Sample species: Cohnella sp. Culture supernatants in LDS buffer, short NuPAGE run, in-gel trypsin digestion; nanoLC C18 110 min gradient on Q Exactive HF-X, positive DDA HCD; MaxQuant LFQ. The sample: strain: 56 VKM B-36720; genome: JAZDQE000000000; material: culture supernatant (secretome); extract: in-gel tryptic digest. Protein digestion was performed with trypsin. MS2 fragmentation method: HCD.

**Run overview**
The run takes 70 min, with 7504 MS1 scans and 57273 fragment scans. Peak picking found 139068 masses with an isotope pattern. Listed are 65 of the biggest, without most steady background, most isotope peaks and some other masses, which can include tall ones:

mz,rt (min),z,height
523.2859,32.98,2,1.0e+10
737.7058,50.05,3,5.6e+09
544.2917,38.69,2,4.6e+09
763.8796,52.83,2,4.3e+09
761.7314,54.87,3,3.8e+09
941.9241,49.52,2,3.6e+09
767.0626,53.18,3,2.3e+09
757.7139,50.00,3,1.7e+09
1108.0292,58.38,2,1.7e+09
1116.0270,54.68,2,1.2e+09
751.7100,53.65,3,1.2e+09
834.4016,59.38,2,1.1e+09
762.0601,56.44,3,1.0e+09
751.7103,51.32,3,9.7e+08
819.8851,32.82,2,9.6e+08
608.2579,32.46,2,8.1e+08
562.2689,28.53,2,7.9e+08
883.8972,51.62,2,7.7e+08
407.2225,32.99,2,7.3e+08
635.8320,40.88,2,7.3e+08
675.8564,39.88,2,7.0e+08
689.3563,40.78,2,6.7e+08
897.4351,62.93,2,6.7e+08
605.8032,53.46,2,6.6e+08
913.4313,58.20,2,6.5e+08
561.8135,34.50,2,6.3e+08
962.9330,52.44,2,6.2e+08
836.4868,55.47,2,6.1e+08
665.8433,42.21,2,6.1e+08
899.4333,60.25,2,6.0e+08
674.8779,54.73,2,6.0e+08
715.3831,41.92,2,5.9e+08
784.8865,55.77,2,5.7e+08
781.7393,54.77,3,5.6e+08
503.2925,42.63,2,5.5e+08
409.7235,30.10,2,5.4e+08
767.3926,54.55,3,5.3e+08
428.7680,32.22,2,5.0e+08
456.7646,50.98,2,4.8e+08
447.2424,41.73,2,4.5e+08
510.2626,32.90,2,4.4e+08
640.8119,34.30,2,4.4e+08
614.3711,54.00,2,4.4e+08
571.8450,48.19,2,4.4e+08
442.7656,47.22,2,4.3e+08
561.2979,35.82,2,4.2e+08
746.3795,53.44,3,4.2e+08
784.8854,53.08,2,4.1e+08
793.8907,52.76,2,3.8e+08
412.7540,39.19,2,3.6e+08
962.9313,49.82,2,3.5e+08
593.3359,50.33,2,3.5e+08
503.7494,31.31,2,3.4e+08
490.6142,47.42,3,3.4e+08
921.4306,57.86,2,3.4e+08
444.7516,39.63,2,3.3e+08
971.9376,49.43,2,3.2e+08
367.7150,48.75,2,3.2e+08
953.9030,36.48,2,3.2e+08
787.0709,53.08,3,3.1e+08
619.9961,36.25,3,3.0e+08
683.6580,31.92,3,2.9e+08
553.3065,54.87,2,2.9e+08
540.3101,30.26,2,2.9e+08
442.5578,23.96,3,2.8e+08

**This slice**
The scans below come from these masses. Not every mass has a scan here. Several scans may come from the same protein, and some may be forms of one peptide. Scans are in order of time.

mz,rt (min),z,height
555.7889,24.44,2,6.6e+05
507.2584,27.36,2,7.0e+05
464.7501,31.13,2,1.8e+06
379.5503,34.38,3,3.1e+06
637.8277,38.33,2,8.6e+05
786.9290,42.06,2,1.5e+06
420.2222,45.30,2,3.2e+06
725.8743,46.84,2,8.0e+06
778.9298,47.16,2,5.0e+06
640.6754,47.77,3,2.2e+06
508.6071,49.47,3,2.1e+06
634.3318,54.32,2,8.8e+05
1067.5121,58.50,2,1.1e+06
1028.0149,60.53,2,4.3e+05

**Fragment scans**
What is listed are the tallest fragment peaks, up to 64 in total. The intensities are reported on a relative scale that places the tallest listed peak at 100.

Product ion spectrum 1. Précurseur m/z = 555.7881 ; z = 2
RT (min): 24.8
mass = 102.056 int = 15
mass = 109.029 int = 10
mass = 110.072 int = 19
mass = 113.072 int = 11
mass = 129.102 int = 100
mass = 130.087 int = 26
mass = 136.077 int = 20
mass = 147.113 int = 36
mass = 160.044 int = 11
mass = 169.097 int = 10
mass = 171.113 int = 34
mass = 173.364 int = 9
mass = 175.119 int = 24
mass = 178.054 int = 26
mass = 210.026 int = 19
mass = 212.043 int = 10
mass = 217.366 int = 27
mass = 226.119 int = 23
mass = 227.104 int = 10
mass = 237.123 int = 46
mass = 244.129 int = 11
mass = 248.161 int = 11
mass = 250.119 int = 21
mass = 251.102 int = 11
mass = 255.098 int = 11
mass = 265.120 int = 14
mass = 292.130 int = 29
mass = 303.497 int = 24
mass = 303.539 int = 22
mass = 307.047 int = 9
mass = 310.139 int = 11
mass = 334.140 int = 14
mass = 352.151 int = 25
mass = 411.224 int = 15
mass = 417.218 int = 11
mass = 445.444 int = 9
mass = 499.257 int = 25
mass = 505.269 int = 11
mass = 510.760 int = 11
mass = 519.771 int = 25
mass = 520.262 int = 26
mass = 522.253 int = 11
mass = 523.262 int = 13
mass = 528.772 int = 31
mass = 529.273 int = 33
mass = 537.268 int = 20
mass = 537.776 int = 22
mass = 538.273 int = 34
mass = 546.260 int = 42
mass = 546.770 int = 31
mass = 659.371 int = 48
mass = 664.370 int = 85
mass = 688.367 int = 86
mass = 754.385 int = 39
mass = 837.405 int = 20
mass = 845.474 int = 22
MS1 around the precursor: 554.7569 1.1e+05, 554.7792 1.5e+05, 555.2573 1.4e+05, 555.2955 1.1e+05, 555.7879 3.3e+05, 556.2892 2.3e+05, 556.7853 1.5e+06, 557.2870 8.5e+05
Interpretation: unassigned

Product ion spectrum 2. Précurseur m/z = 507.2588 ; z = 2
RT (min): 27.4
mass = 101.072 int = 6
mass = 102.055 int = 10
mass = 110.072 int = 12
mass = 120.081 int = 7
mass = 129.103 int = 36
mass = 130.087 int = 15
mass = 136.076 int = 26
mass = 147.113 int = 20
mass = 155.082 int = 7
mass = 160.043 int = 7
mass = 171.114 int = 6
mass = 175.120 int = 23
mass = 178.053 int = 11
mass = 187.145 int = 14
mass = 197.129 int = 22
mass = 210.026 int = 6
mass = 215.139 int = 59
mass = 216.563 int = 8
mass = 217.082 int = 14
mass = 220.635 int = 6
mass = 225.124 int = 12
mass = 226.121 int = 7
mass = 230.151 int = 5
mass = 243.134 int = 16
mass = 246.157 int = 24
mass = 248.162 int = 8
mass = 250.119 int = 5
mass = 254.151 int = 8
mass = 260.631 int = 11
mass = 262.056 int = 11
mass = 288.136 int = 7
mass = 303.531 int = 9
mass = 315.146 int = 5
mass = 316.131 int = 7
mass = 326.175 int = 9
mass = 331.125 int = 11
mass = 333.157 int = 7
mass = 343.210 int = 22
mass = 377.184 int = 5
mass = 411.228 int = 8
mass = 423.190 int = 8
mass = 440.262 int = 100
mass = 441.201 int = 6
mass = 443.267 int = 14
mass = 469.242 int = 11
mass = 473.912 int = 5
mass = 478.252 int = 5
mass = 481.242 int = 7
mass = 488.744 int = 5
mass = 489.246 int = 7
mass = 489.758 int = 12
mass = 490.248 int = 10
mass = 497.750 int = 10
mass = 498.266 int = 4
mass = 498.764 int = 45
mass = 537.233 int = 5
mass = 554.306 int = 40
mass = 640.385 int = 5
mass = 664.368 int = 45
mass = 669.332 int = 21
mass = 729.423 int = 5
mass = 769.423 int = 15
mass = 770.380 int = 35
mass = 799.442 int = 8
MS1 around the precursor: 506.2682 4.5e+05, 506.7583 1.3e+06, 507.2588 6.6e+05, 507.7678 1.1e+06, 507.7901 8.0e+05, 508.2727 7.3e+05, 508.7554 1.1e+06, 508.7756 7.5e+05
Interpretation: ELTDNPPAR selected as M+1
Match probability: 0.99
Lower-ranked matches: none
From: Aspartokinase (KB449_10255, A0ABT6TFK0, Cohnella hashimotonis)
Labelled peaks:
- a1, 102.055
- y1, 175.120
- a2, 215.139
- int TD, 217.082
- y4^2+, 220.635
- b2-18, 225.124
- b2, 243.134
- y2, 246.157
- b3-18, 326.175
- int TDN, 331.125
- y3, 343.210
- y7-17^2+, 377.184
- y4, 440.262
- b4-18, 441.201
- prec-18^2+, 497.750
- y5, 554.306
- y6, 669.332
- y7, 770.380

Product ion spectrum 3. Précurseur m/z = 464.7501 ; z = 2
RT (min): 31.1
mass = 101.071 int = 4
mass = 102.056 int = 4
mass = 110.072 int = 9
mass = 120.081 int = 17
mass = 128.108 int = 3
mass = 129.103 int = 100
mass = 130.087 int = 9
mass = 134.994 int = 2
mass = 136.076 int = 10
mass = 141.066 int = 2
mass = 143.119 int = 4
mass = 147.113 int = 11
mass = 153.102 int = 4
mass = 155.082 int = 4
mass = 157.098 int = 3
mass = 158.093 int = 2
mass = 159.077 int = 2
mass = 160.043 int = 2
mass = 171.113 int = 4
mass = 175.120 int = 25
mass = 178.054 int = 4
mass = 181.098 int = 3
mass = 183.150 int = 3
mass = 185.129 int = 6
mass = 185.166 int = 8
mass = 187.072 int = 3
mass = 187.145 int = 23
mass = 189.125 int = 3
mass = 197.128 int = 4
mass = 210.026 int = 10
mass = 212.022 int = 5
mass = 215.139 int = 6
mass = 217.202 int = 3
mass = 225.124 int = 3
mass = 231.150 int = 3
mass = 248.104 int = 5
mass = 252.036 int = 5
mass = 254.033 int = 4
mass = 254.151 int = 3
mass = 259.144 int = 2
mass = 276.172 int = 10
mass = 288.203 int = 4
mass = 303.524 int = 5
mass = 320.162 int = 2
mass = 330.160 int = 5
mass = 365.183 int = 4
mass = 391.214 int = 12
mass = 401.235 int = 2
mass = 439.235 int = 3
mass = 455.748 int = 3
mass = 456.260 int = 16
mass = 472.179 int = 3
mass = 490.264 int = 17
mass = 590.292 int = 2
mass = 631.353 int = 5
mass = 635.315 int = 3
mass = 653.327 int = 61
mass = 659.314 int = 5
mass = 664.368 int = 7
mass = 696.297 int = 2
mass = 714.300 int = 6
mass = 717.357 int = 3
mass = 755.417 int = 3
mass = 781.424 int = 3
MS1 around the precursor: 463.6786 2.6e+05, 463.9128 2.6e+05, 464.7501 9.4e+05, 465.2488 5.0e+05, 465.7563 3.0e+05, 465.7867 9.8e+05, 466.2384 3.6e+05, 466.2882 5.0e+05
Interpretation: FKYTVDR
Match probability: 0.40
Lower-ranked matches: none
From: Sulfite reductase [NADPH] hemoprotein beta-component (cysI, A0ABT6THZ5, Cohnella hashimotonis), if the peptide is right
Labelled peaks:
- immonium F, 120.081
- immonium Y, 136.076
- y1-17, 158.093
- y1, 175.120
- b2-17, 259.144
- b2, 276.172
- y6^2+, 391.214
- b3, 439.235
- prec-18^2+, 455.748
- y4, 490.264
- y5-18, 635.315
- y5, 653.327
- y6, 781.424

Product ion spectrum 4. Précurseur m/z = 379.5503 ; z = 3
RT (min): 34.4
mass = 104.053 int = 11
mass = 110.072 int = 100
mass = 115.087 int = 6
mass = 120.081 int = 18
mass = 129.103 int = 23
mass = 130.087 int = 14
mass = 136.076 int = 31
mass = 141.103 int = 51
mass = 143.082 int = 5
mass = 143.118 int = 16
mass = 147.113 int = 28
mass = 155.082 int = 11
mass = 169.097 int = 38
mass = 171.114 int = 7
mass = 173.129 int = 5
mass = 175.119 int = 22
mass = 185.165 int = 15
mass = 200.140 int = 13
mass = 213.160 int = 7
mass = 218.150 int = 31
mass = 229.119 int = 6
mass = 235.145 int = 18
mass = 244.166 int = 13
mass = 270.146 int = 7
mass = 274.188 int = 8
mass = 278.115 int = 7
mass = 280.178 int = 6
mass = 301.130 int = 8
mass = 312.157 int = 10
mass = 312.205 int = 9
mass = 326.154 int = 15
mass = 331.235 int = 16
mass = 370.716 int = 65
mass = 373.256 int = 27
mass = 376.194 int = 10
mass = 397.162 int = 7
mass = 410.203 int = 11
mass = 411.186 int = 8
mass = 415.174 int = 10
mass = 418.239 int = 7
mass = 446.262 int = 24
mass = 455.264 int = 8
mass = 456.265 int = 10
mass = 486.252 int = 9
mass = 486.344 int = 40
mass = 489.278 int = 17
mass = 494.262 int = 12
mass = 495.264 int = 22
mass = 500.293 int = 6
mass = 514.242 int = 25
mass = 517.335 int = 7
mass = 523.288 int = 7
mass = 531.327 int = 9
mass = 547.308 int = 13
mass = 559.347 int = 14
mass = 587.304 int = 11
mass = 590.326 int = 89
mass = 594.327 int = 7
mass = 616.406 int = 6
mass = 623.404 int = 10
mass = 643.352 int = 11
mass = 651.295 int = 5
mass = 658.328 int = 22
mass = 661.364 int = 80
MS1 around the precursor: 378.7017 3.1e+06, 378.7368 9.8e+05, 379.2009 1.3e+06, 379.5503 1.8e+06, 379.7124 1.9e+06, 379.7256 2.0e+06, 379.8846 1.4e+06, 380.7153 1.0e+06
Interpretation: HYNVHLVVR
Match probability: 0.99
Lower-ranked matches: none
From: Aspartokinase (KB449_10255, A0ABT6TFK0, Cohnella hashimotonis)
Labelled peaks:
- immonium H, 110.072
- immonium Y, 136.076
- y1, 175.119
- y2, 274.188
- b2, 301.130
- y5^2+, 312.205
- b5^2+, 326.154
- y3, 373.256
- b3-18, 397.162
- b3, 415.174
- y4, 486.344
- y8^2+, 500.293
- b4, 514.242
- y5, 623.404
- b5, 651.295

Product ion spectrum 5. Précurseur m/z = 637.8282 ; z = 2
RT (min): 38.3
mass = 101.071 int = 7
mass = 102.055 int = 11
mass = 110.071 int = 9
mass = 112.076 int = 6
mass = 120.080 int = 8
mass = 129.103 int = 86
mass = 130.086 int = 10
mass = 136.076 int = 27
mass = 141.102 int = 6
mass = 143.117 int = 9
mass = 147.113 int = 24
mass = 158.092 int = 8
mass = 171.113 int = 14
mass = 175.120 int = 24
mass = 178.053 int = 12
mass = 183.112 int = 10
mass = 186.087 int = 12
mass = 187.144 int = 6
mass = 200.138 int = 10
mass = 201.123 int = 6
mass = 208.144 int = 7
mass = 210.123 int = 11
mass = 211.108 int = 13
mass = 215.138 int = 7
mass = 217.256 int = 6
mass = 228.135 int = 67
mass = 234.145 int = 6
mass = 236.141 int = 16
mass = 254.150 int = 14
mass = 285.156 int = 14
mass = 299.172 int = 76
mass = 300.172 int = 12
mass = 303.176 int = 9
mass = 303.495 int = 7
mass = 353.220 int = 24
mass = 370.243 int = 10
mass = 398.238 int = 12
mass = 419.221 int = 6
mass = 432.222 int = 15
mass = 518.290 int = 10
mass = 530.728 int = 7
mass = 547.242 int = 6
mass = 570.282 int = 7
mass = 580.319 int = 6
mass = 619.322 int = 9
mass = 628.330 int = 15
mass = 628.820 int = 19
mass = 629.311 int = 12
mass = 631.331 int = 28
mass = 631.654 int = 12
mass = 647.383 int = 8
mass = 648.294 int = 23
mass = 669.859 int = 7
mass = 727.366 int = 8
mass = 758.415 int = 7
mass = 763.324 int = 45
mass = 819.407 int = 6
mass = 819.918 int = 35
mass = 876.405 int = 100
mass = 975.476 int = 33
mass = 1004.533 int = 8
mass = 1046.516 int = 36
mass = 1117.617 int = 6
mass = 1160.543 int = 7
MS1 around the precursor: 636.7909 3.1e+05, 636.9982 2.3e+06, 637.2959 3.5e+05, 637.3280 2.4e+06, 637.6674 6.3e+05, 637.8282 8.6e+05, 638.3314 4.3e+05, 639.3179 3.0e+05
Interpretation: INALLDSDEGAR selected as M+1
Match probability: 0.99
Lower-ranked matches: none
From: a variant or close relative of Aminopeptidase (KB449_15895, A0ABT6TJN7, Cohnella hashimotonis)
Labelled peaks:
- immonium E, 102.055
- y1-17, 158.092
- y1, 175.120
- a2, 200.138
- b2-18, 210.123
- b2-17, 211.108
- b2, 228.135
- b3, 299.172
- y3, 303.176
- y4, 432.222
- y5, 547.242
- y9, 975.476
- y10, 1046.516

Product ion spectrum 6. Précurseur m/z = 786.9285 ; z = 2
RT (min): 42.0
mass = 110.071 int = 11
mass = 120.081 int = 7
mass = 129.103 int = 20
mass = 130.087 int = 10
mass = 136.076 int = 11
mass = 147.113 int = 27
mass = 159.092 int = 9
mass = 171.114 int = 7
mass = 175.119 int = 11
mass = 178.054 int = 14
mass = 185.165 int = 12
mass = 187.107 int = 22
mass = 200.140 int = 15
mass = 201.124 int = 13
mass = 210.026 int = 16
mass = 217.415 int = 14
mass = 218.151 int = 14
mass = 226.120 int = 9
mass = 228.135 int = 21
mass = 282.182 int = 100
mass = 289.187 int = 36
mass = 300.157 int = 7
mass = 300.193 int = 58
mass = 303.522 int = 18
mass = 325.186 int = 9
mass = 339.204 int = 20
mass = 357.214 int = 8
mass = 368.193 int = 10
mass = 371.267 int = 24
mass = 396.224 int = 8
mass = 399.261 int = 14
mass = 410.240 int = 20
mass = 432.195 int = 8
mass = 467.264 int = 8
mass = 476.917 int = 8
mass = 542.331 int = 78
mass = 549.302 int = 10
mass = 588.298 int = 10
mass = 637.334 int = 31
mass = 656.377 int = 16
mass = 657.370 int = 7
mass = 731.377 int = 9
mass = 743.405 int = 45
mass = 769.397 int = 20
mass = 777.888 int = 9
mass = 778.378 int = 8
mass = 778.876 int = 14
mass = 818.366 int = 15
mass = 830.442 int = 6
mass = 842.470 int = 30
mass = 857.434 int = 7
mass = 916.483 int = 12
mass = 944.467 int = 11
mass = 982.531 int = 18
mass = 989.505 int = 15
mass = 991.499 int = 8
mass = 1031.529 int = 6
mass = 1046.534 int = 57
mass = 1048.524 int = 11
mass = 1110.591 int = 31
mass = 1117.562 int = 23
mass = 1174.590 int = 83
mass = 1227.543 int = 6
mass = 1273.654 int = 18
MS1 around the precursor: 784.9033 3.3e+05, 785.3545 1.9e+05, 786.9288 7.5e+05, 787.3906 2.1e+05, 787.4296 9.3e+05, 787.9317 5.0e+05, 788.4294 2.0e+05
Interpretation: VSIVGAGM(ox)VSNPGVAAK
Match probability: 0.99
Lower-ranked matches: none
From: Aspartokinase (KB449_10255, A0ABT6TFK0, Cohnella hashimotonis)
Labelled peaks:
- y1-18, 129.103
- y1-17, 130.087
- y1, 147.113
- int VA, 171.114
- b2, 187.107
- y2-18, 200.140
- y2-17, 201.124
- y2, 218.151
- int VGA, 228.135
- b3-18, 282.182
- y3, 289.187
- b3, 300.193
- int PGVA, 325.186
- int SIVG, 357.214
- int NPGV, 368.193
- a4, 371.267
- int PGVAA, 396.224
- b4, 399.261
- y6, 542.331
- y14^2+, 637.334
- y7, 656.377
- b8, 731.377
- y8, 743.405
- b9, 830.442
- y9, 842.470
- y11-64, 982.531
- y10, 989.505
- b11, 1031.529
- y11, 1046.534
- y13-64, 1110.591
- y12, 1117.562
- y13, 1174.590
- y14, 1273.654

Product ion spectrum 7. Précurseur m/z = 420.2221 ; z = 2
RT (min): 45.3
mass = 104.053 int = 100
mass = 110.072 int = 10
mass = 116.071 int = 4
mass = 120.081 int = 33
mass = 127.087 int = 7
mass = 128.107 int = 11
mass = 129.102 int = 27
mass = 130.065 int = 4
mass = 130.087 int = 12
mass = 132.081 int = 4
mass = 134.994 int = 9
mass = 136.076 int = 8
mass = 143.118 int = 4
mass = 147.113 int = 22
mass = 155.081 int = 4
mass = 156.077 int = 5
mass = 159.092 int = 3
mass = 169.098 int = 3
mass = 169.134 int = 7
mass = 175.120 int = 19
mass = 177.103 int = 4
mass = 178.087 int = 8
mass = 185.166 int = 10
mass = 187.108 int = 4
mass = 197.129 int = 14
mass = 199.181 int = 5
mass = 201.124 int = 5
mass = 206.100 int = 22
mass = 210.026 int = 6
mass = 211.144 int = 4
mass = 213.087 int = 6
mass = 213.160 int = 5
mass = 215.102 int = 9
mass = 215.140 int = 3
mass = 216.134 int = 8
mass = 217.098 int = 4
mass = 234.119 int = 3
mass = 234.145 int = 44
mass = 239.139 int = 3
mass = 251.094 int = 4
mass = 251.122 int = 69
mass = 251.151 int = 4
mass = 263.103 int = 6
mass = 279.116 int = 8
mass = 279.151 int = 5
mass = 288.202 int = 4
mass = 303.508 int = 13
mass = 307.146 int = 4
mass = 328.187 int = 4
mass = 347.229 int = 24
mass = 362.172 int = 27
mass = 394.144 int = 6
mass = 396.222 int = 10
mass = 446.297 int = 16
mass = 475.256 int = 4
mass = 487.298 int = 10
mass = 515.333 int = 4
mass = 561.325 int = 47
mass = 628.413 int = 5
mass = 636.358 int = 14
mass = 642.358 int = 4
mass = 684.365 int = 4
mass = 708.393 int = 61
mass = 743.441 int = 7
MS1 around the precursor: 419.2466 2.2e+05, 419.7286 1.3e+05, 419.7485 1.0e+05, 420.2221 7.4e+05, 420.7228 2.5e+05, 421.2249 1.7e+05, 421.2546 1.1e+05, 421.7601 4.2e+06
Interpretation: MFDVISK
Match probability: 0.99
Lower-ranked matches: none
From: Aspartokinase (KB449_10255, A0ABT6TFK0, Cohnella hashimotonis)
Labelled peaks:
- immonium M, 104.053
- immonium F, 120.081
- y1-18, 129.102
- y1-17, 130.087
- y1, 147.113
- int VI-28, 185.166
- int DV-28, 187.108
- int IS, 201.124
- int VI, 213.160
- int DV, 215.102
- y4-17^2+, 215.140
- y2-18, 216.134
- y2, 234.145
- a2, 251.122
- int FD, 263.103
- b2, 279.116
- int DVI, 328.187
- y3, 347.229
- int FDV, 362.172
- b3, 394.144
- y4, 446.297
- int FDVI, 475.256
- y5, 561.325
- y6, 708.393

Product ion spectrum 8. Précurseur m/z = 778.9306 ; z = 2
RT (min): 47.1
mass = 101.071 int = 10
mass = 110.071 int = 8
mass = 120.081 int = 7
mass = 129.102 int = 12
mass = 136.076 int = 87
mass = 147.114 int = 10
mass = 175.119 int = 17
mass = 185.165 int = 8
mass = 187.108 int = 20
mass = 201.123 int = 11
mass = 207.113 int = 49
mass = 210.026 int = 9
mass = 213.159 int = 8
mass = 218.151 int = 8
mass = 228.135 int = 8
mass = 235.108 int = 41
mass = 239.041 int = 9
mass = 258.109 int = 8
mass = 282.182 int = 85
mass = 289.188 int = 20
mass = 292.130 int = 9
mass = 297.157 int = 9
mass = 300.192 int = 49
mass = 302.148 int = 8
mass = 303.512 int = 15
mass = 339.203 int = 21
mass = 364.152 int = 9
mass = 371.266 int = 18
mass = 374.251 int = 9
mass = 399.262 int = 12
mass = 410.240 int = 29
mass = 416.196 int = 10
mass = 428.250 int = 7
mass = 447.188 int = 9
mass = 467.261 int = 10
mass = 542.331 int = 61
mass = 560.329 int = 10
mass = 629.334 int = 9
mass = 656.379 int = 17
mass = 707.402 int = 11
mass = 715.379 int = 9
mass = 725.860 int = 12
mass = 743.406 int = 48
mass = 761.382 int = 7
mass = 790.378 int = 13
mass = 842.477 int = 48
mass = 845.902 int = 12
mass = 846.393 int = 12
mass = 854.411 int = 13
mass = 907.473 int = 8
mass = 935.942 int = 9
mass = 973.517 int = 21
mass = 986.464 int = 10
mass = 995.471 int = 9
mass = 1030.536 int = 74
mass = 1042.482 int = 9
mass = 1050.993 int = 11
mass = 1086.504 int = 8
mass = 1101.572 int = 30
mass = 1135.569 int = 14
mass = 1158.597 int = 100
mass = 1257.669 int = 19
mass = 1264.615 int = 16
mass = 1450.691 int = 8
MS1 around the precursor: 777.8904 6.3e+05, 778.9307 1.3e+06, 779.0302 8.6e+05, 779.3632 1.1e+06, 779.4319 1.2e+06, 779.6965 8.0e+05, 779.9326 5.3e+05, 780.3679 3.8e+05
Compared with scan 6, the neutral mass is about 16.00 Da lighter. Shared peaks include that scan's b4, y1, y2, y3, y6, y7, y8 and y9. Moved by the same mass: scan 6's b8 to 715.379, y10 to 973.517, y11 to 1030.536, y12 to 1101.572, y13 to 1158.597.
Interpretation: VSIVGAGMVSNPGVAAK
Match probability: 0.99
Lower-ranked matches: none
From: Aspartokinase (KB449_10255, A0ABT6TFK0, Cohnella hashimotonis)
Labelled peaks:
- y1-18, 129.102
- y1, 147.114
- int IV-28, 185.165
- b2, 187.108
- y2-17, 201.123
- int IV, 213.159
- y2, 218.151
- int VGA, 228.135
- b3-18, 282.182
- y3, 289.188
- b3, 300.192
- a4, 371.266
- b4, 399.262
- y5-17, 428.250
- y6, 542.331
- y14^2+, 629.334
- y7, 656.379
- b8, 715.379
- y8, 743.406
- y9, 842.477
- y10, 973.517
- y11, 1030.536
- y12, 1101.572
- y13, 1158.597
- y14, 1257.669

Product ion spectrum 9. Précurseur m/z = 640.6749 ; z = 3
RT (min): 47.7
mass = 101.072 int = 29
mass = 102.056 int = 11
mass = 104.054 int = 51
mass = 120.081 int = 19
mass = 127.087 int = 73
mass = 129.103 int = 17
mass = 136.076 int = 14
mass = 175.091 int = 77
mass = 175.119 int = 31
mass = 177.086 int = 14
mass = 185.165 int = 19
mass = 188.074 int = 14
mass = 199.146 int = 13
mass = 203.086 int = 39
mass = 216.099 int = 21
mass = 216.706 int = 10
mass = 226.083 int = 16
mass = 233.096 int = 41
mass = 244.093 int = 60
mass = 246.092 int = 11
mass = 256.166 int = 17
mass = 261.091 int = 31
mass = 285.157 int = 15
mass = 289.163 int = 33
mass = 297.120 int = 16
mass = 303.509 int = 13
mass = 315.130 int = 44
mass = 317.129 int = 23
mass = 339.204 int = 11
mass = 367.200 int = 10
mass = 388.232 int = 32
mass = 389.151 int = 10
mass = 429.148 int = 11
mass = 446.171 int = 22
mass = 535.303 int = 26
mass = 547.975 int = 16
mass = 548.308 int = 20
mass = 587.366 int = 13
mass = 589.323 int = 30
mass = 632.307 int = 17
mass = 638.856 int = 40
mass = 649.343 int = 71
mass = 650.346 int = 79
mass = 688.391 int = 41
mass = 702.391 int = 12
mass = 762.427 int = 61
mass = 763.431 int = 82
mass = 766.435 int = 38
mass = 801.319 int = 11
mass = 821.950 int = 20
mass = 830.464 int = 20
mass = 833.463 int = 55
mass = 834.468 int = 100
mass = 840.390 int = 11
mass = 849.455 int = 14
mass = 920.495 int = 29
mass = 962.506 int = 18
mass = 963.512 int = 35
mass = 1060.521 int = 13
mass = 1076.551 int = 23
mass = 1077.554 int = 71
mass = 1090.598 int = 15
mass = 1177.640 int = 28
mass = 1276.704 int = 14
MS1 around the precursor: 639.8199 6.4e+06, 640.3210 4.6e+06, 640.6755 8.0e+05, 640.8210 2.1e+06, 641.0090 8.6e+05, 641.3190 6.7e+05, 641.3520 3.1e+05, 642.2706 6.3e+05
Interpretation: MEQGVVVSGIAFDKNVAR
Match probability: 0.99
Lower-ranked matches: none
From: Aspartokinase (KB449_10255, A0ABT6TFK0, Cohnella hashimotonis)
Labelled peaks:
- immonium Q, 101.072
- immonium E, 102.056
- immonium M, 104.054
- immonium F, 120.081
- y1, 175.119
- a2, 233.096
- int GVV, 256.166
- b2, 261.091
- int QGV, 285.157
- int EQG-18, 297.120
- int EQG, 315.130
- b3, 389.151
- b4-17, 429.148
- b4, 446.171
- y5, 587.366
- y11^2+, 589.323
- y12^2+, 638.856
- y13^2+, 688.391
- y6, 702.391
- y15^2+, 766.435
- y16-17^2+, 821.950
- y16^2+, 830.464
- y7, 849.455
- y8, 920.495
- y10, 1090.598
- y11, 1177.640
- y12, 1276.704

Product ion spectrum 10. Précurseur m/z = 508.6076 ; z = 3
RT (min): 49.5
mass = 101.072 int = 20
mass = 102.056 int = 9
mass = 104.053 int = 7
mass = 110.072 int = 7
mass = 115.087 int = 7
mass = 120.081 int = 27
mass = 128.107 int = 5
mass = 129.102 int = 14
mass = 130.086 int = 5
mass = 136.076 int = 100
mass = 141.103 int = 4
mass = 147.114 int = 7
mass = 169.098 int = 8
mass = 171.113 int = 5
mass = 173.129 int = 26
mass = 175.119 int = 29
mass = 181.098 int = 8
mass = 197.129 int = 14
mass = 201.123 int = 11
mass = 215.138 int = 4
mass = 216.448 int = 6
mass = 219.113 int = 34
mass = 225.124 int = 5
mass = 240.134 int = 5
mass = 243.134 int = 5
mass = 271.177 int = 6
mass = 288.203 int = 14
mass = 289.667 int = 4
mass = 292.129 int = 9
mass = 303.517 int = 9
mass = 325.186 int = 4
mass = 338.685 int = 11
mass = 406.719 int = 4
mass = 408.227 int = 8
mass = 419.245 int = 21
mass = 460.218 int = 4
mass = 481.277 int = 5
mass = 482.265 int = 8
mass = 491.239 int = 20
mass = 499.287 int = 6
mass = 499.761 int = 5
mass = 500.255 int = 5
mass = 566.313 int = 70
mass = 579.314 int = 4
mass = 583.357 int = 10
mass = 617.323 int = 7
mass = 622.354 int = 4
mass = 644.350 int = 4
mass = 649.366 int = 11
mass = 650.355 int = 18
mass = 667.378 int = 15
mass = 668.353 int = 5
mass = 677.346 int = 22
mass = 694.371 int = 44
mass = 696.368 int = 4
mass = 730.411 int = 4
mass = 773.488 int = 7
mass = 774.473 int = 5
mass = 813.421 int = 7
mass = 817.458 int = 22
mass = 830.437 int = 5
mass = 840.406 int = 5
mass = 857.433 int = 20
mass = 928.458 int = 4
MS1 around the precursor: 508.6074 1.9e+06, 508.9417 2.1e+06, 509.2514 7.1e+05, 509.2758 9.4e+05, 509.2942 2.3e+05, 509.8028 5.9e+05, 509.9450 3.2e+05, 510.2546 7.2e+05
Interpretation: QKLEPAYQFMLR
Match probability: 0.99
Lower-ranked matches: none
From: Sulfite reductase [NADPH] hemoprotein beta-component (cysI, A0ABT6THZ5, Cohnella hashimotonis)
Labelled peaks:
- a1, 101.072
- immonium E, 102.056
- immonium M, 104.053
- immonium F, 120.081
- immonium Y, 136.076
- int PA-28, 141.103
- int PA, 169.098
- y1, 175.119
- int LE-28, 215.138
- int LE-18, 225.124
- b2-17, 240.134
- int LE, 243.134
- y2-17, 271.177
- y2, 288.203
- b5-18^2+, 289.667
- int YQ, 292.129
- b6-18^2+, 325.186
- b7-18^2+, 406.719
- y3, 419.245
- int PAYQ, 460.218
- b4-18, 481.277
- b4-17, 482.265
- b4, 499.287
- y4, 566.313
- b5-17, 579.314
- b6-18, 649.366
- b6-17, 650.355
- b6, 667.378
- y5-17, 677.346
- y5, 694.371
- b7-17, 813.421
- b7, 830.437
- y6-17, 840.406
- y6, 857.433

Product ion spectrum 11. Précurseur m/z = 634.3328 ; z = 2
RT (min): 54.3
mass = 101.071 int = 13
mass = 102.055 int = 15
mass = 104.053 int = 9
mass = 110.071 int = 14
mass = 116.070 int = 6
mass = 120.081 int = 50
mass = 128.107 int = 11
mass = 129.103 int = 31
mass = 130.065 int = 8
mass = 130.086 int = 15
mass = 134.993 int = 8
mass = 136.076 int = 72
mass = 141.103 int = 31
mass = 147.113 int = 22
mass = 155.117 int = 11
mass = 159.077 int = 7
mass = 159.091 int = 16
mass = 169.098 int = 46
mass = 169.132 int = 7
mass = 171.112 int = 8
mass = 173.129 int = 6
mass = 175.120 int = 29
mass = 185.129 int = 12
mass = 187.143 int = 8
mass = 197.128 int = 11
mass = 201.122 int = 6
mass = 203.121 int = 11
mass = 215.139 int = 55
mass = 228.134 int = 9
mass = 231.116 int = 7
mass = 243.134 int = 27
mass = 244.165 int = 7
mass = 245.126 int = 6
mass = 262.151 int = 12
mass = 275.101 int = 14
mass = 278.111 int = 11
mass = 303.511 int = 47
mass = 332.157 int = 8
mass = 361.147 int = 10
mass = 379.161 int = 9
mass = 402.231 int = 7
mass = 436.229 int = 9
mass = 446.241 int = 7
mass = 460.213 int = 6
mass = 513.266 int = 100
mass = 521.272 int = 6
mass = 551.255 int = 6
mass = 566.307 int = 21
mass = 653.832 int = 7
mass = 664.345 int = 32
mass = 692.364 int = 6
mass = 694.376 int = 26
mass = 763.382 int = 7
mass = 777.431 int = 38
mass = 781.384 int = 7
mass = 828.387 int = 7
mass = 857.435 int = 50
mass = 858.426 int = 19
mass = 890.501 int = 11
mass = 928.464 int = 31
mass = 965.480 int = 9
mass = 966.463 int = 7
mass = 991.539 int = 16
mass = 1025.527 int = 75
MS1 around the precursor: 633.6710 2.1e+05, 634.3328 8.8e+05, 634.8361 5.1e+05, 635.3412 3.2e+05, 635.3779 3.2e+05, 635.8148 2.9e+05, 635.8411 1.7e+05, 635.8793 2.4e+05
Against scan 10, the neutral mass is about 256.15 Da lighter. Recurring here: scan 10's y1, y4, y5 and y6. Moved by the same mass: that scan's b4 to 243.134 (b2 here).
Interpretation: LEPAYQFMLR
Match probability: 0.99
Lower-ranked matches: none
From: Sulfite reductase [NADPH] hemoprotein beta-component (cysI, A0ABT6THZ5, Cohnella hashimotonis)
Labelled peaks:
- immonium Q, 101.071
- immonium E, 102.055
- immonium M, 104.053
- immonium F, 120.081
- immonium Y, 136.076
- int PA-28, 141.103
- int PA, 169.098
- y1, 175.120
- a2, 215.139
- b2, 243.134
- y8^2+, 513.266
- y4, 566.307
- y5, 694.376
- y6, 857.435
- y7, 928.464
- y8, 1025.527

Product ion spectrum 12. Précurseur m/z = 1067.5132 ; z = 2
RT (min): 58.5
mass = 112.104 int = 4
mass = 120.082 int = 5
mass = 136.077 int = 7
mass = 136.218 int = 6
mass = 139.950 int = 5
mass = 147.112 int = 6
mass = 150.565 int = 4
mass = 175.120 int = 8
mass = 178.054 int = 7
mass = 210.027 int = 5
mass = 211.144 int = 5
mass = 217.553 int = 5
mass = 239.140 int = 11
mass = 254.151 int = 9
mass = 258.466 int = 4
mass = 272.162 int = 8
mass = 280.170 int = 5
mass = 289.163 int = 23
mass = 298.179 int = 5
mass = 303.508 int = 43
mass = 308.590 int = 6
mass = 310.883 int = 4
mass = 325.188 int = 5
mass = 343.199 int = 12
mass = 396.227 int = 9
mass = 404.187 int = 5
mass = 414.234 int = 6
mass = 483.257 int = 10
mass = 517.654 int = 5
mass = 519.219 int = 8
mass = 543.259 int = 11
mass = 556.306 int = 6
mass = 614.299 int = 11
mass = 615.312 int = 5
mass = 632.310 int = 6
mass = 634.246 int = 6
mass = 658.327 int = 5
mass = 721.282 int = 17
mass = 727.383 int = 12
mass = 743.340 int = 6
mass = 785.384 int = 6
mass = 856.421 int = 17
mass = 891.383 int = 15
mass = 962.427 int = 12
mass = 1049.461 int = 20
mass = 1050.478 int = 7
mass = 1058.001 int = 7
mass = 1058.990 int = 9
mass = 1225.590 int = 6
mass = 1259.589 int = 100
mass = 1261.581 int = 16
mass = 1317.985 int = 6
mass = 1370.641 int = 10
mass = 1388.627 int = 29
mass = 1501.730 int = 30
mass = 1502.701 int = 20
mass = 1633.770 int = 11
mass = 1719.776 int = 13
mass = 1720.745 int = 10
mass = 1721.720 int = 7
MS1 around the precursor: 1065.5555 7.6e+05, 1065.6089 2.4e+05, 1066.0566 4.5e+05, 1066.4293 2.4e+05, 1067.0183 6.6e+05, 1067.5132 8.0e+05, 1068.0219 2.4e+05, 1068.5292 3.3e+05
Interpretation: GTLAASMLEPISAGISDDDNR selected as M+1
Match probability: 0.99
Lower-ranked matches: none
From: Sulfite reductase [NADPH] hemoprotein beta-component (cysI, A0ABT6THZ5, Cohnella hashimotonis)
Labelled peaks:
- y1, 175.120
- int PI, 211.144
- b3-18, 254.151
- b3, 272.162
- y2, 289.163
- int PIS, 298.179
- b4-18, 325.188
- b4, 343.199
- b5-18, 396.227
- y3, 404.187
- b5, 414.234
- b6-18, 483.257
- y4, 519.219
- b7-18, 614.299
- b7, 632.310
- y5, 634.246
- y6, 721.282
- b8-18, 727.383
- b9-18, 856.421
- y8, 891.383
- y9, 962.427
- y10, 1049.461
- prec-18^2+, 1058.001
- y12, 1259.589
- y13, 1388.627
- y14, 1501.730
- y16, 1719.776

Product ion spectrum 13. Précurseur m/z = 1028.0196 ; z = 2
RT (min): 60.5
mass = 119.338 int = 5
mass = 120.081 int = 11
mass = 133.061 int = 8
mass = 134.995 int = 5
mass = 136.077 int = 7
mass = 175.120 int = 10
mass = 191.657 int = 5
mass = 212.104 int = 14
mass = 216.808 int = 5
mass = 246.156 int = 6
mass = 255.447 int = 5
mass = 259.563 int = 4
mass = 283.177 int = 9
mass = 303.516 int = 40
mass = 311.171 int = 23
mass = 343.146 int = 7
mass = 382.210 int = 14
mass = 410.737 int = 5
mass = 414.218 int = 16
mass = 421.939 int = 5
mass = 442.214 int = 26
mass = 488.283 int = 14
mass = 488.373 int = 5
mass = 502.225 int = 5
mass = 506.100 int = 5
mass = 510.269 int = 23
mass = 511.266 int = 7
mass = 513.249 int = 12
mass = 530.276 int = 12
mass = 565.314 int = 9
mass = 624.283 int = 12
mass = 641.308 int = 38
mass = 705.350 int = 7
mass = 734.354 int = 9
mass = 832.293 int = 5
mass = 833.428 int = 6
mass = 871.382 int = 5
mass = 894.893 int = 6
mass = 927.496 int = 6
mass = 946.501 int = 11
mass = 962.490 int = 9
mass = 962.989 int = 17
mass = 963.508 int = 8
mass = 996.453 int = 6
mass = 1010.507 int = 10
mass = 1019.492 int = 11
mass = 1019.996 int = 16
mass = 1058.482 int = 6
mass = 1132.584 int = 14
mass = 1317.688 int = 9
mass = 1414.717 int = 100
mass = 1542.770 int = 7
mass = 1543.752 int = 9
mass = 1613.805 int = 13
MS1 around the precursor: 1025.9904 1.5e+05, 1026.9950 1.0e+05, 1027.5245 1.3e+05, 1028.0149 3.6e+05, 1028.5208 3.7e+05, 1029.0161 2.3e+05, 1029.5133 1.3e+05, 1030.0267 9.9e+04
Interpretation: MPGGVAQPGQWLVMDELAR
Match probability: 0.99
Lower-ranked matches: none
From: Sulfite reductase [NADPH] hemoprotein beta-component (cysI, A0ABT6THZ5, Cohnella hashimotonis)
Labelled peaks:
- y1, 175.120
- int PGG, 212.104
- y2, 246.156
- int PGGV, 311.171
- b4, 343.146
- int PGGVA, 382.210
- a5, 414.218
- b5, 442.214
- y4, 488.283
- int PGGVAQ, 510.269
- b6, 513.249
- int WLVM, 530.276
- b7-17, 624.283
- b7, 641.308
- y6, 734.354
- y7, 833.428
- y8, 946.501
- y18^2+, 962.490
- y18^2+ M+1, 962.989
- prec-17^2+, 1019.492
- prec-17^2+ M+1, 1019.996
- y9, 1132.584
- y12, 1414.717
- y13, 1542.770
- y14, 1613.805

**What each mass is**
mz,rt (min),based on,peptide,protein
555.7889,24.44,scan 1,no label,-
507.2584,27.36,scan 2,ELTDNPPAR selected as M+1,Aspartokinase (A0ABT6TFK0)
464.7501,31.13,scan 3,FKYTVDR (only a guess),"cysI, if the peptide is right"
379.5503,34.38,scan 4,HYNVHLVVR,Aspartokinase (A0ABT6TFK0)
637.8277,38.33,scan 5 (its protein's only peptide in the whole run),INALLDSDEGAR selected as M+1,a variant or close relative of Aminopeptidase (A0ABT6TJN7) (rests on one peptide)
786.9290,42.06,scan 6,VSIVGAGM(ox)VSNPGVAAK,Aspartokinase (A0ABT6TFK0)
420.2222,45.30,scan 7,MFDVISK,Aspartokinase (A0ABT6TFK0)
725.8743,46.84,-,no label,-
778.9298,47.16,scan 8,VSIVGAGMVSNPGVAAK,Aspartokinase (A0ABT6TFK0)
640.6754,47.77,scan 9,MEQGVVVSGIAFDKNVAR,Aspartokinase (A0ABT6TFK0)
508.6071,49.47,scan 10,QKLEPAYQFMLR,cysI
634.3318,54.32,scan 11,LEPAYQFMLR,cysI
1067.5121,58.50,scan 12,GTLAASMLEPISAGISDDDNR selected as M+1,cysI
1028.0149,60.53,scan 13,MPGGVAQPGQWLVMDELAR,cysI

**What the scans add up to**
- Scans 2, 4, 6, 7, 8 and 9: 5 peptides of Aspartokinase (KB449_10255, A0ABT6TFK0, Cohnella hashimotonis). These scans cover residues 56-64, 221-229, 246-263 and 342-365 of its 417 residues.
- Scans 10, 11, 12 and 13: 4 peptides of Sulfite reductase [NADPH] hemoprotein beta-component (cysI, A0ABT6THZ5, Cohnella hashimotonis). These scans cover residues 28-48, 70-81 and 84-102 of its 574 residues. Scan 3 may belong here too.